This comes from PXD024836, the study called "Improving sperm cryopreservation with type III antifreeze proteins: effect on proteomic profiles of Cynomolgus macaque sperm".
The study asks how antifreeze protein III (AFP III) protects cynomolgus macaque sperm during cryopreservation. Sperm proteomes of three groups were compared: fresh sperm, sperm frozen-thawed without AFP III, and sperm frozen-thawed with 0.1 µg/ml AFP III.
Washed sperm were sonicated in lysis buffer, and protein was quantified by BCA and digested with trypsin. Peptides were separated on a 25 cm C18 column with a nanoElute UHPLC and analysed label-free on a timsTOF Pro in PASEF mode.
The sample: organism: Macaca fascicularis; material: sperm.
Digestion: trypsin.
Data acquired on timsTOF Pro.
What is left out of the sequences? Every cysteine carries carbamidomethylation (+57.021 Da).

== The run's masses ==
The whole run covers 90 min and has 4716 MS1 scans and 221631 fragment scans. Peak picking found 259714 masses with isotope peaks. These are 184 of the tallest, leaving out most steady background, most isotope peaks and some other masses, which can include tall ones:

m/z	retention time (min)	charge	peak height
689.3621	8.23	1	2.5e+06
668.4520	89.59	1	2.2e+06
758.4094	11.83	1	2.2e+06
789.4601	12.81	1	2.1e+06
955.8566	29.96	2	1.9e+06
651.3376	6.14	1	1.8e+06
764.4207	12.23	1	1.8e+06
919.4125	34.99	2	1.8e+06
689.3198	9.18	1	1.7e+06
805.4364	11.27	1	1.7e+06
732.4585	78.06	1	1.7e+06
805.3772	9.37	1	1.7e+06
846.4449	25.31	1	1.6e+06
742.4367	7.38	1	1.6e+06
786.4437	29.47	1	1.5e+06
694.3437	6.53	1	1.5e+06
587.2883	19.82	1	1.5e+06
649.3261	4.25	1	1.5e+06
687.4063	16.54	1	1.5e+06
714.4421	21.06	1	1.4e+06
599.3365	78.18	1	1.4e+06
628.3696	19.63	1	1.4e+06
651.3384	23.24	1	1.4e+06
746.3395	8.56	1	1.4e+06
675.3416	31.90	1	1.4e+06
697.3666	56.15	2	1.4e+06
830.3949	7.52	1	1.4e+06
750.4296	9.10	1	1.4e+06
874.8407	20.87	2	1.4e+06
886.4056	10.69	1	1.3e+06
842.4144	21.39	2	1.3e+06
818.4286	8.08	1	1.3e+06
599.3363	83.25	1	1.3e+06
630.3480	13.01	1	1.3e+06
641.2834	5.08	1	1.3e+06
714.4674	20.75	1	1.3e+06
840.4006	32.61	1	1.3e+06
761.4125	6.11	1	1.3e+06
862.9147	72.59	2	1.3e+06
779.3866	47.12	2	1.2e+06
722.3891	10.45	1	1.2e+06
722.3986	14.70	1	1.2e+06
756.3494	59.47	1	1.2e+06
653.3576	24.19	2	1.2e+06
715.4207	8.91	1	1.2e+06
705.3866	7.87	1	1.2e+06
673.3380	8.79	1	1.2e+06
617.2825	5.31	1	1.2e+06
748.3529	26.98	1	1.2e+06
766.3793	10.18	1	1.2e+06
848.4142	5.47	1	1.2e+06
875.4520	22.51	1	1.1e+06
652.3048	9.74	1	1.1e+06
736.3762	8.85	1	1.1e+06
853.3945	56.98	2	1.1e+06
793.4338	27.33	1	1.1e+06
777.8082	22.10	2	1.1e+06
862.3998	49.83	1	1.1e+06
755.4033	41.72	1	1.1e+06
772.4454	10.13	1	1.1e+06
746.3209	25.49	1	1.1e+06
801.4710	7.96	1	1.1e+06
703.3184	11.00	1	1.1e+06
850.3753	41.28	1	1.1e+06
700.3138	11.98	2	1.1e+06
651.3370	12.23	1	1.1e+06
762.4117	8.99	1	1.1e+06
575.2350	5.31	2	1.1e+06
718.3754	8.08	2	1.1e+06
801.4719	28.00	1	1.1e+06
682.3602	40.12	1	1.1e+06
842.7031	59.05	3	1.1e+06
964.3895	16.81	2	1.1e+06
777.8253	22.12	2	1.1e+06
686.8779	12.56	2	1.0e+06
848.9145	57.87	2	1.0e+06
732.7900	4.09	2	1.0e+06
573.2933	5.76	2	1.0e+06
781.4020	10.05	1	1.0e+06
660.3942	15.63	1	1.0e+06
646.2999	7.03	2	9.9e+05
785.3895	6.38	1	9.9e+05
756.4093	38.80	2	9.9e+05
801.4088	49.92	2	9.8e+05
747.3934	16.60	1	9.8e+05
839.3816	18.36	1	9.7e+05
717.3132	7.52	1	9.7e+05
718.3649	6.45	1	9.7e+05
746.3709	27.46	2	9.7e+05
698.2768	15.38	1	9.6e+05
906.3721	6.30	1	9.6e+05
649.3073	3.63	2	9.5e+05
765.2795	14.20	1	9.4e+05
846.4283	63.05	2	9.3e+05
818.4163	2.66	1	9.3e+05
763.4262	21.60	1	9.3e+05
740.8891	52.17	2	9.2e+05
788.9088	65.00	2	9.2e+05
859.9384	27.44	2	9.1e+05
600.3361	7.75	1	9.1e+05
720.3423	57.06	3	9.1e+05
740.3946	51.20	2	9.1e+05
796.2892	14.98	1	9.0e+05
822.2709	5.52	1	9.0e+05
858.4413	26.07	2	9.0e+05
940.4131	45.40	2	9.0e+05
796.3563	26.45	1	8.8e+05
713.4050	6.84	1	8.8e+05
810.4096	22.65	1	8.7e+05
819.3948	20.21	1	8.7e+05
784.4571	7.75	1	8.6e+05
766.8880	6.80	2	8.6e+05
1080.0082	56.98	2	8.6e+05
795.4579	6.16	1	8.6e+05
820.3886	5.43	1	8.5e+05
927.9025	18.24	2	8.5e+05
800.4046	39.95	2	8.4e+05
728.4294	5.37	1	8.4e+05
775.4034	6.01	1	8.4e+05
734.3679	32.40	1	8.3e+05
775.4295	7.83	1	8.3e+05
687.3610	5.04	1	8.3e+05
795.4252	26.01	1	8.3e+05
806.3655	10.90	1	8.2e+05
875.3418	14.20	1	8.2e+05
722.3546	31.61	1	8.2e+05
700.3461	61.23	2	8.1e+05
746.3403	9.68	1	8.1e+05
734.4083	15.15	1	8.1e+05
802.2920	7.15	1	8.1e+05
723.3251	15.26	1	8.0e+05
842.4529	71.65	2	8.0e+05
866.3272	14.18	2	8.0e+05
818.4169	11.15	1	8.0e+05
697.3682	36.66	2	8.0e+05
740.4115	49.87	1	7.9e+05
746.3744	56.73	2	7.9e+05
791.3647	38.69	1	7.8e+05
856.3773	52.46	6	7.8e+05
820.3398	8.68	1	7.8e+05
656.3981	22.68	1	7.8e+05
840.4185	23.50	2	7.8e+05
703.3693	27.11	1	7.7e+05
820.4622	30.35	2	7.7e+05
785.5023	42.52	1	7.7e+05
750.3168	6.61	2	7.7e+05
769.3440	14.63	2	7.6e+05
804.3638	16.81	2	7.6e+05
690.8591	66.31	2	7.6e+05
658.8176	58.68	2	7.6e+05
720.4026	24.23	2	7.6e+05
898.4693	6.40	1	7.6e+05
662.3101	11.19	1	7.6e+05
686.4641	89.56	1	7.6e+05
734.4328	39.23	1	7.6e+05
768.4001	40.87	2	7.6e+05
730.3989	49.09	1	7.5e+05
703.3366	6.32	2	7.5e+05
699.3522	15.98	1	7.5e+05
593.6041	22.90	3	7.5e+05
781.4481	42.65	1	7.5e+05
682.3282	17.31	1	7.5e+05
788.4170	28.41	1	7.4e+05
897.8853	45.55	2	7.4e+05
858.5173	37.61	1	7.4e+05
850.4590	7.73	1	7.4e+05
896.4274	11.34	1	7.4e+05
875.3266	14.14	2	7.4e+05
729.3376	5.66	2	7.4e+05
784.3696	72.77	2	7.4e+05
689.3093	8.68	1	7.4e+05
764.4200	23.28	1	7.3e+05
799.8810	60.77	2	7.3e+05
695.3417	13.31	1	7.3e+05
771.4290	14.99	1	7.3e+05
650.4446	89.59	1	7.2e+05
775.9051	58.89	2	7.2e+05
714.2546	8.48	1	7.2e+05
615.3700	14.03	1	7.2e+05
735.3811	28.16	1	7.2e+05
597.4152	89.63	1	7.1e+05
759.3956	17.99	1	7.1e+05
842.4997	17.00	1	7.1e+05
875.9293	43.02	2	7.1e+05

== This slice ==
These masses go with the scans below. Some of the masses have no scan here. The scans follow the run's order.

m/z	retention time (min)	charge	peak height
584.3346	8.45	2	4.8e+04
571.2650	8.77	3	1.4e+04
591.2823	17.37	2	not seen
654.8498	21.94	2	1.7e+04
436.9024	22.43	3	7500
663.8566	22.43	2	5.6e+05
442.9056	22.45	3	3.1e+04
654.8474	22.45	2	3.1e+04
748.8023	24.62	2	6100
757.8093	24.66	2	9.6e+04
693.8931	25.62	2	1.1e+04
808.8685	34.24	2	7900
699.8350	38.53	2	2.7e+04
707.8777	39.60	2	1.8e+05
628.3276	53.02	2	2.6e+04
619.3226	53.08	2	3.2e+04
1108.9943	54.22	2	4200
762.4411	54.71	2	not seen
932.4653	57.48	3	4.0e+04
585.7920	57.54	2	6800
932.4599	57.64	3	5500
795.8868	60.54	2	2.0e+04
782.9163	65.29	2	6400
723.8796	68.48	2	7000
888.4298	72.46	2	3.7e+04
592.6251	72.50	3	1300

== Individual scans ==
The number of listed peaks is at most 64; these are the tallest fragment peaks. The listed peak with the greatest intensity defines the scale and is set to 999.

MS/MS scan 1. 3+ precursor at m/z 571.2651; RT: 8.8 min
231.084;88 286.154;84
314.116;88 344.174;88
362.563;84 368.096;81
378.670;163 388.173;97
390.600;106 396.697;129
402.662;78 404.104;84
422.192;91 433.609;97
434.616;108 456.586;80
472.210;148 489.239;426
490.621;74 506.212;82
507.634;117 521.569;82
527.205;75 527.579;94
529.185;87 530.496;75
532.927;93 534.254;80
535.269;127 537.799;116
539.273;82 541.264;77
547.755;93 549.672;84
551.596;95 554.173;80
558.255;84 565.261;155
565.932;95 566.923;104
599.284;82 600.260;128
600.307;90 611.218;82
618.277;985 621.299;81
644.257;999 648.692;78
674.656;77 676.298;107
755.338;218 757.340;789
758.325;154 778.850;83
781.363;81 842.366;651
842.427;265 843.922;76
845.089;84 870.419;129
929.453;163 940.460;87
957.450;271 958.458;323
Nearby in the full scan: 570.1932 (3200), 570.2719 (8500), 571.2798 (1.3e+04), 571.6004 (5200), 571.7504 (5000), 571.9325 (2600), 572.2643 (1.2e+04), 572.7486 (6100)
Interpreted peaks:
- y4, 489.239
- y5, 618.277
- y6, 755.338
- y7, 842.366
- y13^3, 532.927
- b5, 644.257
- b6, 757.340
- b7, 870.419
- b8, 957.450
- b9^2, 547.755
- b11^2, 676.298
- y4-NH3, 472.210
- y5-H2O, 600.260
- b5-NH3^2, 314.116
- a7, 842.427
- a8, 929.453
- parent-H2O^3, 565.261
- b8 iso1, 958.458
Candidate: DREQDLLSHEQEGR
Probability correct: 0.90

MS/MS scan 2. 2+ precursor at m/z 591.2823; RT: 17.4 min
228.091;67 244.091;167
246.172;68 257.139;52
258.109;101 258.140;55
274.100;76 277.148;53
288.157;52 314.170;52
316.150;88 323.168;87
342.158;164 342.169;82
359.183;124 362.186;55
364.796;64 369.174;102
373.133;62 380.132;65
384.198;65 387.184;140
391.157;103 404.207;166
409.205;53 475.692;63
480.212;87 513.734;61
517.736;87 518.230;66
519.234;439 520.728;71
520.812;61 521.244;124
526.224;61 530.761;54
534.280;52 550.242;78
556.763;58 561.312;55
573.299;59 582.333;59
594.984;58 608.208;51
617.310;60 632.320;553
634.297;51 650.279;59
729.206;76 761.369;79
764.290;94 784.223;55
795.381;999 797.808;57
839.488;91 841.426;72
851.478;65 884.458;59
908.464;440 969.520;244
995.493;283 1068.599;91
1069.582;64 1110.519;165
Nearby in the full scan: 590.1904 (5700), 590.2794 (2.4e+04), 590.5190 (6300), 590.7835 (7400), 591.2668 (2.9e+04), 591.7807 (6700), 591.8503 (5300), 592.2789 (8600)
Interpreted peaks:
- y3, 404.207
- y4, 519.234
- y5, 632.320
- y6, 795.381
- y7, 908.464
- y8, 995.493
- y9, 1110.519
- b3, 274.100
- b4, 387.184
- b5, 550.242
- y2-H2O, 258.140
- b4-H2O, 369.174
- int(DQ), 244.091
- int(DQE), 373.133
Candidate: AN[Deamidated]SLYIDQEK
Probability correct: 0.99

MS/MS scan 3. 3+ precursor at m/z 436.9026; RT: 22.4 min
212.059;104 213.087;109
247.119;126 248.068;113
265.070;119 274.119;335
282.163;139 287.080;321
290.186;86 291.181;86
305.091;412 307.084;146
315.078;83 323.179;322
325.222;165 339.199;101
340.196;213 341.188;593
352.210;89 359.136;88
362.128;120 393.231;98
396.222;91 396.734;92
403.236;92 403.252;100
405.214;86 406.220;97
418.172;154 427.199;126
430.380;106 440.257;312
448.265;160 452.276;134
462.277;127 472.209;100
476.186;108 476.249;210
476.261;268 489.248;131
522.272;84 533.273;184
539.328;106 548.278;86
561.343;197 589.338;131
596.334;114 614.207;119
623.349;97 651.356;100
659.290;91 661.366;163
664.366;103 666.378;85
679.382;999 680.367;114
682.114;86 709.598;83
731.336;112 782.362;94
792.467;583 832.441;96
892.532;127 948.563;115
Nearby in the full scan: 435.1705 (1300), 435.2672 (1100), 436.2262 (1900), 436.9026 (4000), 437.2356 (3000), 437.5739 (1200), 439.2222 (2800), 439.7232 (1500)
Interpreted peaks:
- y3, 341.188
- y4, 440.257
- y5, 539.328
- y7, 679.382
- y7^2, 340.196
- y8, 792.467
- y8^2, 396.734
- y10, 948.563
- b2, 274.119
- b4, 418.172
- y3-H2O, 323.179
- y7-H2O, 661.366
- int(CSG-H2O), 287.080
- int(CSG), 305.091
- int(GT[Dehydrated]VV), 339.199
Candidate: LCSGVLGT[Dehydrated]VVHGK
Probability correct: 0.85

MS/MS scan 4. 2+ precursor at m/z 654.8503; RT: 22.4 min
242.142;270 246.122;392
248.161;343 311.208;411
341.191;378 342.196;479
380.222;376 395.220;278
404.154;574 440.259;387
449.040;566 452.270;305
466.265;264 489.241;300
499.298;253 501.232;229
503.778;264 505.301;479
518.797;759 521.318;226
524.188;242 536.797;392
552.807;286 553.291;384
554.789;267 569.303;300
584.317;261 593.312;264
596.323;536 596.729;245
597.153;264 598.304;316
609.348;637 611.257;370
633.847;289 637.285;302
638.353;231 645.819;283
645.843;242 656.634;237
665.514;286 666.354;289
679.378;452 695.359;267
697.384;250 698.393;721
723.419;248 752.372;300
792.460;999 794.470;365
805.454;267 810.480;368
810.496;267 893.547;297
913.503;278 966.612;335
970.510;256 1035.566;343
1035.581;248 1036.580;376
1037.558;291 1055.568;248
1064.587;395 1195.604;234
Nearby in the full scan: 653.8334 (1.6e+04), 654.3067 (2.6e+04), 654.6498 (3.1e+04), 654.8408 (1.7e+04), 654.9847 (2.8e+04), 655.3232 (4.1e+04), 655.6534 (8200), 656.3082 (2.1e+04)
Same neutral mass as scan 3, in a different charge state and at about the same time. The peaks in common include that scan's y3, y4, y7 and y8.
Interpreted peaks:
- y3, 341.191
- y4, 440.259
- y7, 679.378
- y8, 792.460
- y11, 1035.581
- y12, 1195.604
- y12^2, 598.304
- b11^2, 553.291
- y10-NH3^2, 466.265
- b8-H2O, 752.372
- a2, 246.122
- parent-H2O^2, 645.843
Candidate: LCSGVLGT[Dehydrated]VVHGK
Probability correct: 0.70
Alternative assignments: LCS[Dehydrated]GVLGTVVHGK, 0.10

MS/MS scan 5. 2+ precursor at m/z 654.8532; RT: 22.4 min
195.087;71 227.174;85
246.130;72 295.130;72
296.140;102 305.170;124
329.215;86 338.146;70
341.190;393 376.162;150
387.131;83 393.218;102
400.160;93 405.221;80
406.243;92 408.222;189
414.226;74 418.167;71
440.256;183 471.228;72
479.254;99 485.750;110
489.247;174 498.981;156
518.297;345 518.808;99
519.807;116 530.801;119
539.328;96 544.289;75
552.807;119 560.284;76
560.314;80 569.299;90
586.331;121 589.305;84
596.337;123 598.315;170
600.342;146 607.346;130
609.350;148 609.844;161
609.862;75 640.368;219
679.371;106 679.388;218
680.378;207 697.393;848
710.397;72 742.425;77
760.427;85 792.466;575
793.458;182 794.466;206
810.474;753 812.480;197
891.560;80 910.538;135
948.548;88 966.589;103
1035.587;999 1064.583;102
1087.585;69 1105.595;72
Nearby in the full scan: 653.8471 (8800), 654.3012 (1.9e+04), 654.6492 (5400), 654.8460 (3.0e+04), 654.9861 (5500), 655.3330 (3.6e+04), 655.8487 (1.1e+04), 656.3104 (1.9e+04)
Same neutral mass as scan 3, at another charge and at about the same time. A modification may sit on another residue here, which would move the fragments between the two sites. Shared peaks include that scan's y3, y4 and y5.
Interpreted peaks:
- y3, 341.190
- y4, 440.256
- y5, 539.328
- y6, 640.368
- y7, 697.393
- y8, 810.474
- y10, 966.589
- y11, 1035.587
- y11^2, 518.297
- y12^2, 598.315
- b4, 400.160
- b11, 1105.595
- y7-H2O, 679.388
- y7-NH3, 680.378
- y8-H2O, 792.466
- y8-NH3, 793.458
- y10-H2O, 948.548
- y12-H2O^2, 589.305
- b11-H2O, 1087.585
- b11-H2O^2, 544.289
- a2, 246.130
- int(HG), 195.087
- int(VVHG), 393.218
Candidate: LCS[Dehydrated]GVLGTVVHGK
Probability correct: 0.50

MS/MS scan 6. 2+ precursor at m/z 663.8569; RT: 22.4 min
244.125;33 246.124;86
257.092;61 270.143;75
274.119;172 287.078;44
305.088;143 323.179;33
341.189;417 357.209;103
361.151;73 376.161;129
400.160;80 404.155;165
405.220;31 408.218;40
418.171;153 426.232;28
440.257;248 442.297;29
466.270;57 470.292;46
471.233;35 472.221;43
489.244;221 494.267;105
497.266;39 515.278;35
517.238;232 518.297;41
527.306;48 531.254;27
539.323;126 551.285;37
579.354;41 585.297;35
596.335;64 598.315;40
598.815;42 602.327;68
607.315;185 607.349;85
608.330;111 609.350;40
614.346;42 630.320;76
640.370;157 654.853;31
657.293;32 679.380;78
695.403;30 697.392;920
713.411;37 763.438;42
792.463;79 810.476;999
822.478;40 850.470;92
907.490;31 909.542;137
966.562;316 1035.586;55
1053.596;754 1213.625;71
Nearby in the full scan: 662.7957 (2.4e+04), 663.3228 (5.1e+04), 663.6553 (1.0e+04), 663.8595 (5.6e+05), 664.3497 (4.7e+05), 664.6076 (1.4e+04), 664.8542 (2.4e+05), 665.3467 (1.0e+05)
Against scan 3, the neutral mass is about 18.01 Da heavier. Recurring here: that scan's b2, b4, y3, y4 and y5. Shifted by that mass: that scan's y7 to 697.392, y8 to 810.476, y10 to 966.562.
Interpreted peaks:
- y3, 341.189
- y4, 440.257
- y5, 539.323
- y6, 640.370
- y7, 697.392
- y8, 810.476
- y9, 909.542
- y10, 966.562
- y11, 1053.596
- y12, 1213.625
- y12^2, 607.315
- b2, 274.119
- b3, 361.151
- b4, 418.171
- b5, 517.238
- b6, 630.320
- y3-H2O, 323.179
- y7-H2O, 679.380
- y8-H2O, 792.463
- y11-H2O, 1035.586
- y11-H2O^2, 518.297
- y12-H2O^2, 598.315
- b4-H2O, 400.160
- a2, 246.124
- a5, 489.244
- a6, 602.327
- parent-H2O^2, 654.853
- int(SGV), 244.125
- int(CSG-H2O), 287.078
- int(CSG), 305.088
- int(SGVL), 357.209
- int(CSGV), 404.155
- y12-H2O^2 iso1, 598.815
Candidate: LCSGVLGTVVHGK
Probability correct: 0.99

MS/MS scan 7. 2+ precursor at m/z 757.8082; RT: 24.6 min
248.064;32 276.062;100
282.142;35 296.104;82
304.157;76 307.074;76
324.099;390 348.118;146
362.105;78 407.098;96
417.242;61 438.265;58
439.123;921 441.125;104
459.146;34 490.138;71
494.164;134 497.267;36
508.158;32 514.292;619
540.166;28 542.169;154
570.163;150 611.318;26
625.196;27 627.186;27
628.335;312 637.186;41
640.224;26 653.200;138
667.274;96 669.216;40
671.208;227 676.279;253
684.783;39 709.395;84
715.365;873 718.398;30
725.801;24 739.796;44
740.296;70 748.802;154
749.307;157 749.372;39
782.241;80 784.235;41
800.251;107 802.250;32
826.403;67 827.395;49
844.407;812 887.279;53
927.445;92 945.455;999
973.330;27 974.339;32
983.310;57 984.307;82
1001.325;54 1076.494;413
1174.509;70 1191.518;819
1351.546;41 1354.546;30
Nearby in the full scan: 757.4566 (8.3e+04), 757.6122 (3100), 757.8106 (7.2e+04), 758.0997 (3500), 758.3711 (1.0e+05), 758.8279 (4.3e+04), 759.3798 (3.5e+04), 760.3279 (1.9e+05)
Interpreted peaks:
- y2, 304.157
- y3, 417.242
- y4, 514.292
- y5, 628.335
- y6, 715.365
- y7, 844.407
- y8, 945.455
- y9, 1076.494
- y10, 1191.518
- y11, 1351.546
- y11^2, 676.279
- b2, 324.099
- b3, 439.123
- b4, 570.163
- b5, 671.208
- b6, 800.251
- b7, 887.279
- b8, 1001.325
- y4-NH3, 497.267
- y7-H2O, 826.403
- y8-H2O, 927.445
- y11-H2O^2, 667.274
- b5-H2O, 653.200
- b6-H2O, 782.241
- b8-H2O, 983.310
- a2, 296.104
- a4, 542.169
- a8, 973.330
- parent-H2O^2, 748.802
- int(CD), 276.062
- int(DMT), 348.118
- int(CDM), 407.098
- parent-H2O^2 iso1, 749.307
- a8 iso1, 974.339
Candidate: YCDMTESNPLER
Probability correct: 0.99

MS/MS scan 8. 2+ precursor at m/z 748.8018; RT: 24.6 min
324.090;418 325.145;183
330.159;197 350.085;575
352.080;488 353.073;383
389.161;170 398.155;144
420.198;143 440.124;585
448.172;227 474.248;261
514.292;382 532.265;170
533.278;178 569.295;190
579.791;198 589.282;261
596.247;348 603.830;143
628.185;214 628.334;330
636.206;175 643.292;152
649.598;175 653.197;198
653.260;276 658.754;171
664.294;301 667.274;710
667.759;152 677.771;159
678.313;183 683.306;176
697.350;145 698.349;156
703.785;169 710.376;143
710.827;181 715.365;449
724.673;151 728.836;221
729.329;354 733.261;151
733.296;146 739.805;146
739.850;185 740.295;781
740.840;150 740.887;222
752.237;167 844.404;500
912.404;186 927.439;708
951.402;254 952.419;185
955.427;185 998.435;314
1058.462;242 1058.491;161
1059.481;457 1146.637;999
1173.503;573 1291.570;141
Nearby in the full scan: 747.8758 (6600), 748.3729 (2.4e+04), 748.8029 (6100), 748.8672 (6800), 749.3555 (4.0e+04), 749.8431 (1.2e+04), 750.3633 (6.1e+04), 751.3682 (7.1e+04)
Relative to scan 7, this peptide measures about 18.01 Da lighter. The peaks in common include that scan's y4, y5, y6 and y7. Shifted by that mass, divided by the ion's charge: that scan's b5 to 653.197, y8 to 927.439, y9 to 1058.491, y10 to 1173.503, y11^2 to 667.274.
Interpreted peaks:
- y4, 514.292
- y5, 628.334
- y6, 715.365
- y7, 844.404
- y8, 927.439
- y9, 1058.491
- y10, 1173.503
- y11^2, 667.274
- b5, 653.197
- y6-H2O, 697.350
- y6-NH3, 698.349
- y11-NH3^2, 658.754
- parent-H2O^2, 739.805
- parent-NH3^2, 740.295
Candidate: YCDMT[Dehydrated]ESNPLER
Probability correct: 0.90

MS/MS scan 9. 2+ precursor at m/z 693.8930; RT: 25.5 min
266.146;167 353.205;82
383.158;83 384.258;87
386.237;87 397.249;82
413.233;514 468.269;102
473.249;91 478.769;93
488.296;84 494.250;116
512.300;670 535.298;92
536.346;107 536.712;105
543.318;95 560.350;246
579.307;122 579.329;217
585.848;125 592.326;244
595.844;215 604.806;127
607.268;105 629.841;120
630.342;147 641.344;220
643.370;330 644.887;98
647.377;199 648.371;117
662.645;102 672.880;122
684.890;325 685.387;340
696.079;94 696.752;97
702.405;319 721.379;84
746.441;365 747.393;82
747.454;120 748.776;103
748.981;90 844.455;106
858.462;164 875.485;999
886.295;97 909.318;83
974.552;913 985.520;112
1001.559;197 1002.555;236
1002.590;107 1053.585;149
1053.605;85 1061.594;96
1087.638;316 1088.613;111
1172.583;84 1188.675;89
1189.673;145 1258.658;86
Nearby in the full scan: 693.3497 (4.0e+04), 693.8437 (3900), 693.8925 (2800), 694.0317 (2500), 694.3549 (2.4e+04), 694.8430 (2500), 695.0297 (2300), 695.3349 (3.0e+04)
Interpreted peaks:
- y5, 560.350
- y6, 647.377
- y7, 746.441
- y8, 875.485
- y9, 974.552
- y10, 1087.638
- y11, 1188.675
- y12^2, 643.370
- b4, 413.233
- b5, 512.300
- b6, 641.344
- b11^2, 592.326
- y4-H2O, 386.237
- y5-NH3, 543.318
- y6-NH3, 630.342
- y8-NH3, 858.462
- y9-H2O^2, 478.769
- y11-H2O^2, 585.848
- parent-H2O^2, 684.890
- parent-NH3^2, 685.387
Candidate: TPTLVEVSRSLGK
Probability correct: 0.99

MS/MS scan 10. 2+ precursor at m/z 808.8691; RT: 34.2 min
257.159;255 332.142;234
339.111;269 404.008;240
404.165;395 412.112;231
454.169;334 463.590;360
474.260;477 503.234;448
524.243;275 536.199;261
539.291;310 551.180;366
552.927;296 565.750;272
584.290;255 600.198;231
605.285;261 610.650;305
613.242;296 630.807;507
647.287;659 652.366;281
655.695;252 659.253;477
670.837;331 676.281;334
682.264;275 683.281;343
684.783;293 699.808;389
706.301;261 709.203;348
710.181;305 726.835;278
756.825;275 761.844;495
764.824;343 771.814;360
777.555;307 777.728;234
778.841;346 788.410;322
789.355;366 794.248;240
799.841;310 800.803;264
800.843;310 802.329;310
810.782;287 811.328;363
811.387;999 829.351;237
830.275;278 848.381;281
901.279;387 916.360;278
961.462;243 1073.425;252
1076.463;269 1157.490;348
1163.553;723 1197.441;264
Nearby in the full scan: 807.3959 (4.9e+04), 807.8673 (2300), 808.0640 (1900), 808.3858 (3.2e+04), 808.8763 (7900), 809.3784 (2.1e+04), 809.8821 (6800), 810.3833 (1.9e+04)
Interpreted peaks: nothing assigned
Candidate: no peptide assigned

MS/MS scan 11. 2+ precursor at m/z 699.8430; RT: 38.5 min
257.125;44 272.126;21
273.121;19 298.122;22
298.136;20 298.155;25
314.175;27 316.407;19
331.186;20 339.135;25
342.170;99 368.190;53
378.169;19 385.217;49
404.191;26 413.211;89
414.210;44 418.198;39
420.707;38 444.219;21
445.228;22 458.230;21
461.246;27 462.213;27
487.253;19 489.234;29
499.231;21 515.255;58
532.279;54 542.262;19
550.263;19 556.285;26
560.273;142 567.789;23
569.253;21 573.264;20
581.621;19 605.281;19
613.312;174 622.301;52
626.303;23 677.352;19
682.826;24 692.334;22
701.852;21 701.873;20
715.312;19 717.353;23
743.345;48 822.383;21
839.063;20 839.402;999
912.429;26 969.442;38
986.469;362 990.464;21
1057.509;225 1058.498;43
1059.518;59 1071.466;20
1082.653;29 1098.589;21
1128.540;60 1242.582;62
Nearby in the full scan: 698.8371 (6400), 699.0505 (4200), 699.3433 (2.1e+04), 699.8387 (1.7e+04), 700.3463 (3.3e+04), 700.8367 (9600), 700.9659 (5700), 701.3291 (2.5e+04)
Interpreted peaks:
- y4, 556.285
- y5, 613.312
- y7, 839.402
- y8, 986.469
- y9, 1057.509
- y10, 1128.540
- y11, 1242.582
- b4, 342.170
- b5, 413.211
- b6, 560.273
- y7-NH3, 822.383
- y8-NH3, 969.442
- b6-H2O, 542.262
- a4, 314.175
- a6, 532.279
Candidate: GVNAAFPEGFHPR
Probability correct: 0.99

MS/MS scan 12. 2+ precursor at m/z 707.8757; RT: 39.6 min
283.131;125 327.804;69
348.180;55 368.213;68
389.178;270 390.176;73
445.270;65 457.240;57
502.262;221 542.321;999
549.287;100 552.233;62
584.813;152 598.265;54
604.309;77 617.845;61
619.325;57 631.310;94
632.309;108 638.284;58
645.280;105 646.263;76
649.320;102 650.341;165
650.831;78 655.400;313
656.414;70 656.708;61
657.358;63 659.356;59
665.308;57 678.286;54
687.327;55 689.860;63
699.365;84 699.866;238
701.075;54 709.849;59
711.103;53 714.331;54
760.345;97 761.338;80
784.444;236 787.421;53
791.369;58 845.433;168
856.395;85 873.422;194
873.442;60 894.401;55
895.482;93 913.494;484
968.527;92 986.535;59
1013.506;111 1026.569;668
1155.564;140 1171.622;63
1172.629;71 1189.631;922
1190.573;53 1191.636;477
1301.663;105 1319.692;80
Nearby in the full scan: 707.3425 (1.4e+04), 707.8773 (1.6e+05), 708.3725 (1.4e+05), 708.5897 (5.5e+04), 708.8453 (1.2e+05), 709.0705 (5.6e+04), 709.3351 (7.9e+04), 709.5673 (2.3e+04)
Interpreted peaks:
- y4, 445.270
- y5, 542.321
- y6, 655.400
- y7, 784.444
- y8, 913.494
- y8^2, 457.240
- y9, 1026.569
- y10, 1189.631
- y11^2, 659.356
- b3, 389.178
- b4, 502.262
- b5, 631.310
- b6, 760.345
- b7, 873.442
- b10, 1155.564
- y8-H2O, 895.482
- y10-H2O, 1171.622
- y10-NH3, 1172.629
- y11-H2O^2, 650.341
- y11-NH3^2, 650.831
- b7-NH3, 856.395
- a7, 845.433
- parent-NH3^2, 699.365
Candidate: PQYLEELPGQLK
Probability correct: 0.99

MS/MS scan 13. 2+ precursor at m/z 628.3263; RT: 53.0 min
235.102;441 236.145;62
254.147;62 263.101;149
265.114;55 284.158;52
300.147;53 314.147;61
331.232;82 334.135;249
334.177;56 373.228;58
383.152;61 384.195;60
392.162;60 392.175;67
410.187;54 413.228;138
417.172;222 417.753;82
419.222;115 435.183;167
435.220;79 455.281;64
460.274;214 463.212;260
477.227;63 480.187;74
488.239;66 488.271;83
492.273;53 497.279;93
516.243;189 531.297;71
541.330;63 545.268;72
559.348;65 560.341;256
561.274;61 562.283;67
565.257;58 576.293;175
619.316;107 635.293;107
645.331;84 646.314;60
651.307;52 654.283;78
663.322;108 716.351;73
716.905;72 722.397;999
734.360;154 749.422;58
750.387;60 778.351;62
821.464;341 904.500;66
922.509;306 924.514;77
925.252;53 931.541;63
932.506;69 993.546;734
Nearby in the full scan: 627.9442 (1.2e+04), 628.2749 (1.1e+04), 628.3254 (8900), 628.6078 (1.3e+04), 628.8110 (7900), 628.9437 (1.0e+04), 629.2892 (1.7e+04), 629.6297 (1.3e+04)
Interpreted peaks:
- y3, 331.232
- y4, 460.274
- y5, 559.348
- y6, 722.397
- y7, 821.464
- y8, 922.509
- y9, 993.546
- y9^2, 497.279
- b2, 263.101
- b3, 334.135
- b4, 435.183
- y5-H2O, 541.330
- y8-H2O, 904.500
- y9-H2O^2, 488.271
- b4-H2O, 417.172
- b5-H2O, 516.243
- a2, 235.102
- parent-H2O^2, 619.316
- int(YVE), 392.175
- int(FATV), 419.222
- int(ATVY), 435.220
- int(YVEA), 463.212
Candidate: DFATVYVEAIK
Probability correct: 0.99

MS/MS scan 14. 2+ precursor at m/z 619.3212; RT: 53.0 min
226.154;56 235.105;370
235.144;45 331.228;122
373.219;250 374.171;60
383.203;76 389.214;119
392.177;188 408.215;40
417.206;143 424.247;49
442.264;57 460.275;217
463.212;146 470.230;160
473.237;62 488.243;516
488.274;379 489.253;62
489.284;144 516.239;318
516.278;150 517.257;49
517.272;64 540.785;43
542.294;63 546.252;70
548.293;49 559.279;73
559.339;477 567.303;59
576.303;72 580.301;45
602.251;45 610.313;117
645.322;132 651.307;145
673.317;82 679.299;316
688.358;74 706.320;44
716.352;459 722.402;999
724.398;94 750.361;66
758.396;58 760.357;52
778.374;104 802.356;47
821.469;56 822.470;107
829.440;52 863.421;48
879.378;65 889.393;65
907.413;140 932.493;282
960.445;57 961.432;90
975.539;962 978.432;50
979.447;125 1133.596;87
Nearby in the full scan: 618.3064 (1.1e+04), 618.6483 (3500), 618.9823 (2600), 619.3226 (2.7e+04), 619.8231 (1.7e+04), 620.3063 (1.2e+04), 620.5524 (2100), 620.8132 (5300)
Compared with scan 13, this peptide measures about 18.01 Da lighter. The peaks in common include scan 13's y3, y4, y5, y6 and y7. Shifted by that mass, divided by the ion's charge: that scan's y9 to 975.539, y9^2 to 488.274.
Interpreted peaks:
- y3, 331.228
- y4, 460.275
- y5, 559.339
- y6, 722.402
- y7, 821.469
- y9, 975.539
- y9^2, 488.274
- b5, 516.239
- b6, 679.299
- b7, 778.374
- b8, 907.413
- b9, 978.432
- y4-H2O, 442.264
- b7-H2O, 760.357
- b8-H2O, 889.393
- b9-H2O, 960.445
- a2, 235.105
- a5, 488.243
- a6, 651.307
- parent-H2O^2, 610.313
- int(YVE), 392.177
- int(YVEA), 463.212
Candidate: DFAT[Dehydrated]VYVEAIK
Probability correct: 0.85

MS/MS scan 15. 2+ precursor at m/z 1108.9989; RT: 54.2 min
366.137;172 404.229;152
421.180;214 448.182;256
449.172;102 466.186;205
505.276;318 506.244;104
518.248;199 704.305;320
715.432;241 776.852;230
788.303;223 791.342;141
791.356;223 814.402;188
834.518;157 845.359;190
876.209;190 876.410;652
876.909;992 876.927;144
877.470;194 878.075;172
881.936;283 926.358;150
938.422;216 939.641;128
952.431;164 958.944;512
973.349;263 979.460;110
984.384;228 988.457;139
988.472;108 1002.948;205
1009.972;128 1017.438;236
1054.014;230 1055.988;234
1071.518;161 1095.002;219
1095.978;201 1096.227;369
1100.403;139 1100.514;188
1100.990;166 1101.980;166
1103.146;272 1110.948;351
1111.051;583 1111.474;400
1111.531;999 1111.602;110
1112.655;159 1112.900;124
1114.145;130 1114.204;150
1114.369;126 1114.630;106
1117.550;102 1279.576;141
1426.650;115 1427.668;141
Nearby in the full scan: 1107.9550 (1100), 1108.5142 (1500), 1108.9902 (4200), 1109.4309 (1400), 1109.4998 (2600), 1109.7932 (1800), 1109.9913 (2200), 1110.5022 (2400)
Interpreted peaks:
- y4, 518.248
- y6, 704.305
- y7, 791.356
- y8, 938.422
- y16^2, 876.410
- b4, 466.186
- b10, 988.472
- b12, 1279.576
- b13, 1426.650
- b4-H2O, 448.182
- b4-NH3, 449.172
- parent-NH3^2, 1100.514
- y16^2 iso1, 876.909
Candidate: SNTYPGPASLQYFSGEDLDR
Probability correct: 0.55

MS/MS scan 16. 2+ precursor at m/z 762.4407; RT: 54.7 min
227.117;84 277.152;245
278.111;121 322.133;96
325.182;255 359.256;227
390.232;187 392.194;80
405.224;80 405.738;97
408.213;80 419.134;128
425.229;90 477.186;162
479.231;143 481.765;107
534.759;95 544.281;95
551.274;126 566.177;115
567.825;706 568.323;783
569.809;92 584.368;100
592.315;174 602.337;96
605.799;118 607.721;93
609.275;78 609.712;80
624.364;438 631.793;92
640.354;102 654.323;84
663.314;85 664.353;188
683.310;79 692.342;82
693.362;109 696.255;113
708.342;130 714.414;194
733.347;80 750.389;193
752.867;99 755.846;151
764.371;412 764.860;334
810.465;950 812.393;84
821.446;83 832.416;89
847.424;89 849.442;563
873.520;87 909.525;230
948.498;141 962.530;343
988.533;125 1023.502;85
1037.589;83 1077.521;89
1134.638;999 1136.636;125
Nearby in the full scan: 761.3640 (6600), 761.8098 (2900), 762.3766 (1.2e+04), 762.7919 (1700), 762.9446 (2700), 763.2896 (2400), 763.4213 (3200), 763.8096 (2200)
Interpreted peaks:
- y3, 359.256
- y5, 584.368
- y7, 810.465
- y7^2, 405.738
- y8, 909.525
- y9, 1037.589
- y10, 1134.638
- y10^2, 567.825
- y11^2, 624.364
- b2, 277.152
- b3, 390.232
- b6, 714.414
- int(PQV), 325.182
- int(PQVPE), 551.274
- y10^2 iso1, 568.323
Candidate: IYIPQVPEPQVIK
Probability correct: 0.99

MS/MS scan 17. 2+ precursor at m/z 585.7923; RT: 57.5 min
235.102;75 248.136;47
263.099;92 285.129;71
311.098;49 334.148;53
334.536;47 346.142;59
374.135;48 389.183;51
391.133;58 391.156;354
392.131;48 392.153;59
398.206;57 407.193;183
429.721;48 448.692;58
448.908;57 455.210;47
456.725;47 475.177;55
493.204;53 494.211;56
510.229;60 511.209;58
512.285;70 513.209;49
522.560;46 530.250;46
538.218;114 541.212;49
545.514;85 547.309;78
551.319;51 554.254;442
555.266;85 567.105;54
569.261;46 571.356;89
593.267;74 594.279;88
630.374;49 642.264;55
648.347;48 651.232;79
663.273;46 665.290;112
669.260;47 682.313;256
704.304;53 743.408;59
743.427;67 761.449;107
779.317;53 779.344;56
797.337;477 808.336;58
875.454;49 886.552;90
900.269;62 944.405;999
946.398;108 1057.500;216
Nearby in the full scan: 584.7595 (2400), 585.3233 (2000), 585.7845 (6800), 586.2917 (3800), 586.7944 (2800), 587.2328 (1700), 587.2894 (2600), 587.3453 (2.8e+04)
Interpreted peaks:
- y3, 407.193
- y4, 554.254
- y5, 682.313
- y6, 797.337
- y7, 944.405
- y8, 1057.500
- y3-H2O, 389.183
- y5-NH3, 665.290
- y6-H2O, 779.344
- int(FD-CO), 235.102
- int(FD), 263.099
- int(FDQ), 391.156
- int(FDQF), 538.218
Candidate: LLFDQFMEK
Probability correct: 0.99

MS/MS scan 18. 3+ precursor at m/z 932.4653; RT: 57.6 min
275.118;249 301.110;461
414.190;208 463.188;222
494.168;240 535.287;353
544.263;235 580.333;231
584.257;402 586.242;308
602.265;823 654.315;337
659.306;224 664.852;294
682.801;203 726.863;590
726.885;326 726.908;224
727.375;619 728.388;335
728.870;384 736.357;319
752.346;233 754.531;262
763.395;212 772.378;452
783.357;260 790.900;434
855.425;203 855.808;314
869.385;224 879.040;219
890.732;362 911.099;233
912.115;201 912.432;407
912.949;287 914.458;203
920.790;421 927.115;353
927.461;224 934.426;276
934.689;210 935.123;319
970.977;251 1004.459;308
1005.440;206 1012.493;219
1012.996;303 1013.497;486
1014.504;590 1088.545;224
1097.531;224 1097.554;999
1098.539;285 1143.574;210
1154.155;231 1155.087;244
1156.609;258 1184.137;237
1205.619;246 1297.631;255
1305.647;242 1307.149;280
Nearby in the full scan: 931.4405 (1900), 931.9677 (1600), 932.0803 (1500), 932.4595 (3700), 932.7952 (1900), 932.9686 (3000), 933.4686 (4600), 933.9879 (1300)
Interpreted peaks:
- y13^2, 726.885
- y15^2, 790.900
- y16^2, 855.425
- y17^2, 912.432
- y19^2, 1012.493
- y21^2, 1097.554
- y25^2, 1305.647
- b3, 301.110
- b6, 602.265
- b7, 659.306
- b8, 772.378
- y21-H2O^2, 1088.545
- b6-H2O, 584.257
- y19^2 iso1, 1012.996
- y19^2 iso2, 1013.497
Candidate: GQDSTLGLSLNEGAPAECDSVVVHVLK
Probability correct: 0.90

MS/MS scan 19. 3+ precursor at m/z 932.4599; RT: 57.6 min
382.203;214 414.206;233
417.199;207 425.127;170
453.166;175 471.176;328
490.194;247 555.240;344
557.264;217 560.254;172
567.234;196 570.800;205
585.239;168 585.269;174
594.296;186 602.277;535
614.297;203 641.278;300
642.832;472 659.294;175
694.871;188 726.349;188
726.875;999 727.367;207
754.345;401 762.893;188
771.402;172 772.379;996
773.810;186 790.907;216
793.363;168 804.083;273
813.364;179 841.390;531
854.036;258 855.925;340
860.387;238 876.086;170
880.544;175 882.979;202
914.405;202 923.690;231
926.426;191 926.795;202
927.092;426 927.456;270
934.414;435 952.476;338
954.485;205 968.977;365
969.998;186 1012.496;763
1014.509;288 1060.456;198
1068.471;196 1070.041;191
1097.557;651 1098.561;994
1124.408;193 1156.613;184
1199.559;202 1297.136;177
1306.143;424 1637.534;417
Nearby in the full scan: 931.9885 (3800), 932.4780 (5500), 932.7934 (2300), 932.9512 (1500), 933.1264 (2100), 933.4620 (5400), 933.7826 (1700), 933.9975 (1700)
The same precursor as scan 18 and at about the same time. Recurring here: scan 18's b6, b7, b8, y13^2, y15^2, y19^2 and y21^2.
Interpreted peaks:
- y8, 880.544
- y11^2, 642.832
- y13^2, 726.875
- y15^2, 790.907
- y18^2, 968.977
- y19^2, 1012.496
- y21^2, 1097.557
- b6, 602.277
- b7, 659.294
- b8, 772.379
- y25-NH3^2, 1297.136
- b5-H2O, 471.176
- b6-NH3, 585.239
- b7-H2O, 641.278
- b9-H2O, 841.390
- b10-H2O, 954.485
- parent-NH3^3, 926.795
- int(DSTL), 417.199
Candidate: GQDSTLGLSLNEGAPAECDSVVVHVLK
Probability correct: 0.90

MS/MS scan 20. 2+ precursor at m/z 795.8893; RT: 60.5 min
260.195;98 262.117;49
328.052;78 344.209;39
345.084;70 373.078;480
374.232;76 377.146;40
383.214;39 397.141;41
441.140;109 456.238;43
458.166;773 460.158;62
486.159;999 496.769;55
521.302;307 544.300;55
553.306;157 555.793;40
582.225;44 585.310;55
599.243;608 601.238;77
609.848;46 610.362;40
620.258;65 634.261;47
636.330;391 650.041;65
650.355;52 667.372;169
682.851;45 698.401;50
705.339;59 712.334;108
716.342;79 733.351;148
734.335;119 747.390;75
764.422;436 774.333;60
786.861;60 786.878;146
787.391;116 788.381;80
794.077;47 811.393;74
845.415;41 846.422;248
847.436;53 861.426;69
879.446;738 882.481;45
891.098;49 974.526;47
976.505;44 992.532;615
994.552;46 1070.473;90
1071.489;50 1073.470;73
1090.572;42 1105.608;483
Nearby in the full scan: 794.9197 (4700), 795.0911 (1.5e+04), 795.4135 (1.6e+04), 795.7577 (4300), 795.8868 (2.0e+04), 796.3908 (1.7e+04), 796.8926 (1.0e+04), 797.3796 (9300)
Interpreted peaks:
- y2, 260.195
- y3, 374.232
- y4, 521.302
- y5, 636.330
- y6, 764.422
- y7, 879.446
- y8, 992.532
- y8^2, 496.769
- y9, 1105.608
- y9^2, 553.306
- y10^2, 609.848
- b3, 373.078
- b4, 486.159
- b5, 599.243
- b6, 712.334
- b9, 1070.473
- y6-NH3, 747.390
- y7-H2O, 861.426
- y8-H2O, 974.526
- y9-H2O^2, 544.300
- b5-NH3, 582.225
- a3, 345.084
- a4, 458.166
- parent-H2O^2, 786.878
- int(FN), 262.117
Candidate: CDN[Ammonia-loss]LLLDKDFNIK
Probability correct: 0.75

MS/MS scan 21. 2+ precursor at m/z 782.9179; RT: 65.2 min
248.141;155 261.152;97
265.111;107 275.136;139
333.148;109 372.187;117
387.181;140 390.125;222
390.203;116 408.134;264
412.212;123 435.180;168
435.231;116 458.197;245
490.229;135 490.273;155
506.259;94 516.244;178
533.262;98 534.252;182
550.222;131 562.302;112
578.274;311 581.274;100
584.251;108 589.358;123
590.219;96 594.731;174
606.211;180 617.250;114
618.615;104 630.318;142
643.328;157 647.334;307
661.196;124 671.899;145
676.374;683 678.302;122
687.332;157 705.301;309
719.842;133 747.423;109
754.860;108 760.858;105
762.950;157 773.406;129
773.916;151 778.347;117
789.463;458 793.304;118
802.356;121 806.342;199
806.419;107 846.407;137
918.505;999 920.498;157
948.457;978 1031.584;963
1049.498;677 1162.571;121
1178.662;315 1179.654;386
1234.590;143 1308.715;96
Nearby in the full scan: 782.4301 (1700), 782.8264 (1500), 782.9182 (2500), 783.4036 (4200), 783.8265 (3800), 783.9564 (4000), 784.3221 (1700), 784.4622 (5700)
Interpreted peaks:
- y4, 490.273
- y5, 589.358
- y6, 676.374
- y7, 789.463
- y8, 918.505
- y9, 1031.584
- y10, 1178.662
- b4, 387.181
- b5, 534.252
- b6, 647.334
- b5-H2O, 516.244
- a5, 506.259
- parent-H2O^2, 773.916
- int(SAEF), 435.180
Candidate: VSAEFLELSVTELK
Probability correct: 0.90

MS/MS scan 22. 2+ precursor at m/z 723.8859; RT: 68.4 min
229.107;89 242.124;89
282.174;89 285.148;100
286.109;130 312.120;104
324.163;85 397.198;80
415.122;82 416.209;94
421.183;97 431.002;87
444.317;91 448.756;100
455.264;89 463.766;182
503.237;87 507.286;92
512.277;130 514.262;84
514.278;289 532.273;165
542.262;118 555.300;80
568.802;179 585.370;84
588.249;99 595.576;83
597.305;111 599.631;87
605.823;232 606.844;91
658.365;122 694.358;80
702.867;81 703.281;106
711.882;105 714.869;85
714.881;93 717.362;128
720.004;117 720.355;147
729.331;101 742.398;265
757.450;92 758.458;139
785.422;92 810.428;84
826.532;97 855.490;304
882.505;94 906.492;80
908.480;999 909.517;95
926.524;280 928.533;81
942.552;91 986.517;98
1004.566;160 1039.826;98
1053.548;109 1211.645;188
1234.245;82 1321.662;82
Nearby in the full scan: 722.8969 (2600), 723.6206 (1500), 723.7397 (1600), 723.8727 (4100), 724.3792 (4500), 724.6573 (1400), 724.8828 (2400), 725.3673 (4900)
Interpreted peaks:
- b5, 532.273
- b8, 855.490
- b9, 926.524
- y4-H2O, 416.209
- y5-H2O, 503.237
- b5-H2O, 514.262
- b12-NH3, 1211.645
- parent-H2O^2, 714.881
Candidate: TPFVSPLLASQSLS
Probability correct: 0.60

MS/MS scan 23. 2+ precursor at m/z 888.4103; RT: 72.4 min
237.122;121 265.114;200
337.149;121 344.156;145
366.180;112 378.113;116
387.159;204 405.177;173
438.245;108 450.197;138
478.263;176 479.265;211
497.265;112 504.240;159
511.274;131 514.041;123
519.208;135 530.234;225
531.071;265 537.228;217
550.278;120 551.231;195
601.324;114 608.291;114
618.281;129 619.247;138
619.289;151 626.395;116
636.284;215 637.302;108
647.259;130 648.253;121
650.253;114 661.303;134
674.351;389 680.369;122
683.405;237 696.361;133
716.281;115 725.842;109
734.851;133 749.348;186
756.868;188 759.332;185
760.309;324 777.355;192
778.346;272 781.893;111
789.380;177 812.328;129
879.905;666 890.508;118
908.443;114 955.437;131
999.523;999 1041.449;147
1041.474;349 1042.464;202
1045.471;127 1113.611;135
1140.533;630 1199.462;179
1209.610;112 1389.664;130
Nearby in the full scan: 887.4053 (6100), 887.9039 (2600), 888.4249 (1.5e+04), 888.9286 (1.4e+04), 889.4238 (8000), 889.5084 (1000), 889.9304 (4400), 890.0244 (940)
Interpreted peaks:
- y4, 478.263
- y9, 1041.474
- y10, 1140.533
- b2, 265.114
- b4, 450.197
- b5, 537.228
- b6, 636.284
- b5-H2O, 519.208
- b6-H2O, 618.281
- a2, 237.122
- parent-NH3^2, 879.905
- int(DMM), 378.113
Candidate: TYANSVVSDMMVSIMK
Probability correct: 0.85

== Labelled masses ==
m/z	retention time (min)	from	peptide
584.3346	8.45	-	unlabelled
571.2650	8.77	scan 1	DREQDLLSHEQEGR
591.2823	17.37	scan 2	AN[Deamidated]SLYIDQEK
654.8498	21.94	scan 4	LCSGVLGT[Dehydrated]VVHGK (site uncertain)
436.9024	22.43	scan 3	LCSGVLGT[Dehydrated]VVHGK
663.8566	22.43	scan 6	LCSGVLGTVVHGK
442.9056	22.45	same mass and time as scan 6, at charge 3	LCSGVLGTVVHGK
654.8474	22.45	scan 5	LCS[Dehydrated]GVLGTVVHGK (uncertain)
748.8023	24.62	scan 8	YCDMT[Dehydrated]ESNPLER
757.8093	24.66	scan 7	YCDMTESNPLER
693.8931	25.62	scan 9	TPTLVEVSRSLGK
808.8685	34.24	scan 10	unlabelled
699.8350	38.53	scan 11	GVNAAFPEGFHPR
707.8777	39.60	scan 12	PQYLEELPGQLK
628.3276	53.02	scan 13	DFATVYVEAIK
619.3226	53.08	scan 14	DFAT[Dehydrated]VYVEAIK
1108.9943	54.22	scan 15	SNTYPGPASLQYFSGEDLDR (uncertain)
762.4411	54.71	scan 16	IYIPQVPEPQVIK
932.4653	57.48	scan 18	GQDSTLGLSLNEGAPAECDSVVVHVLK
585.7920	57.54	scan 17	LLFDQFMEK
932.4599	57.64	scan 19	GQDSTLGLSLNEGAPAECDSVVVHVLK
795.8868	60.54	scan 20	CDN[Ammonia-loss]LLLDKDFNIK (uncertain)
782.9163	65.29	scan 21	VSAEFLELSVTELK
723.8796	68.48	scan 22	TPFVSPLLASQSLS (uncertain)
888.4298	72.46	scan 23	TYANSVVSDMMVSIMK
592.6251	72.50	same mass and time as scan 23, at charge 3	TYANSVVSDMMVSIMK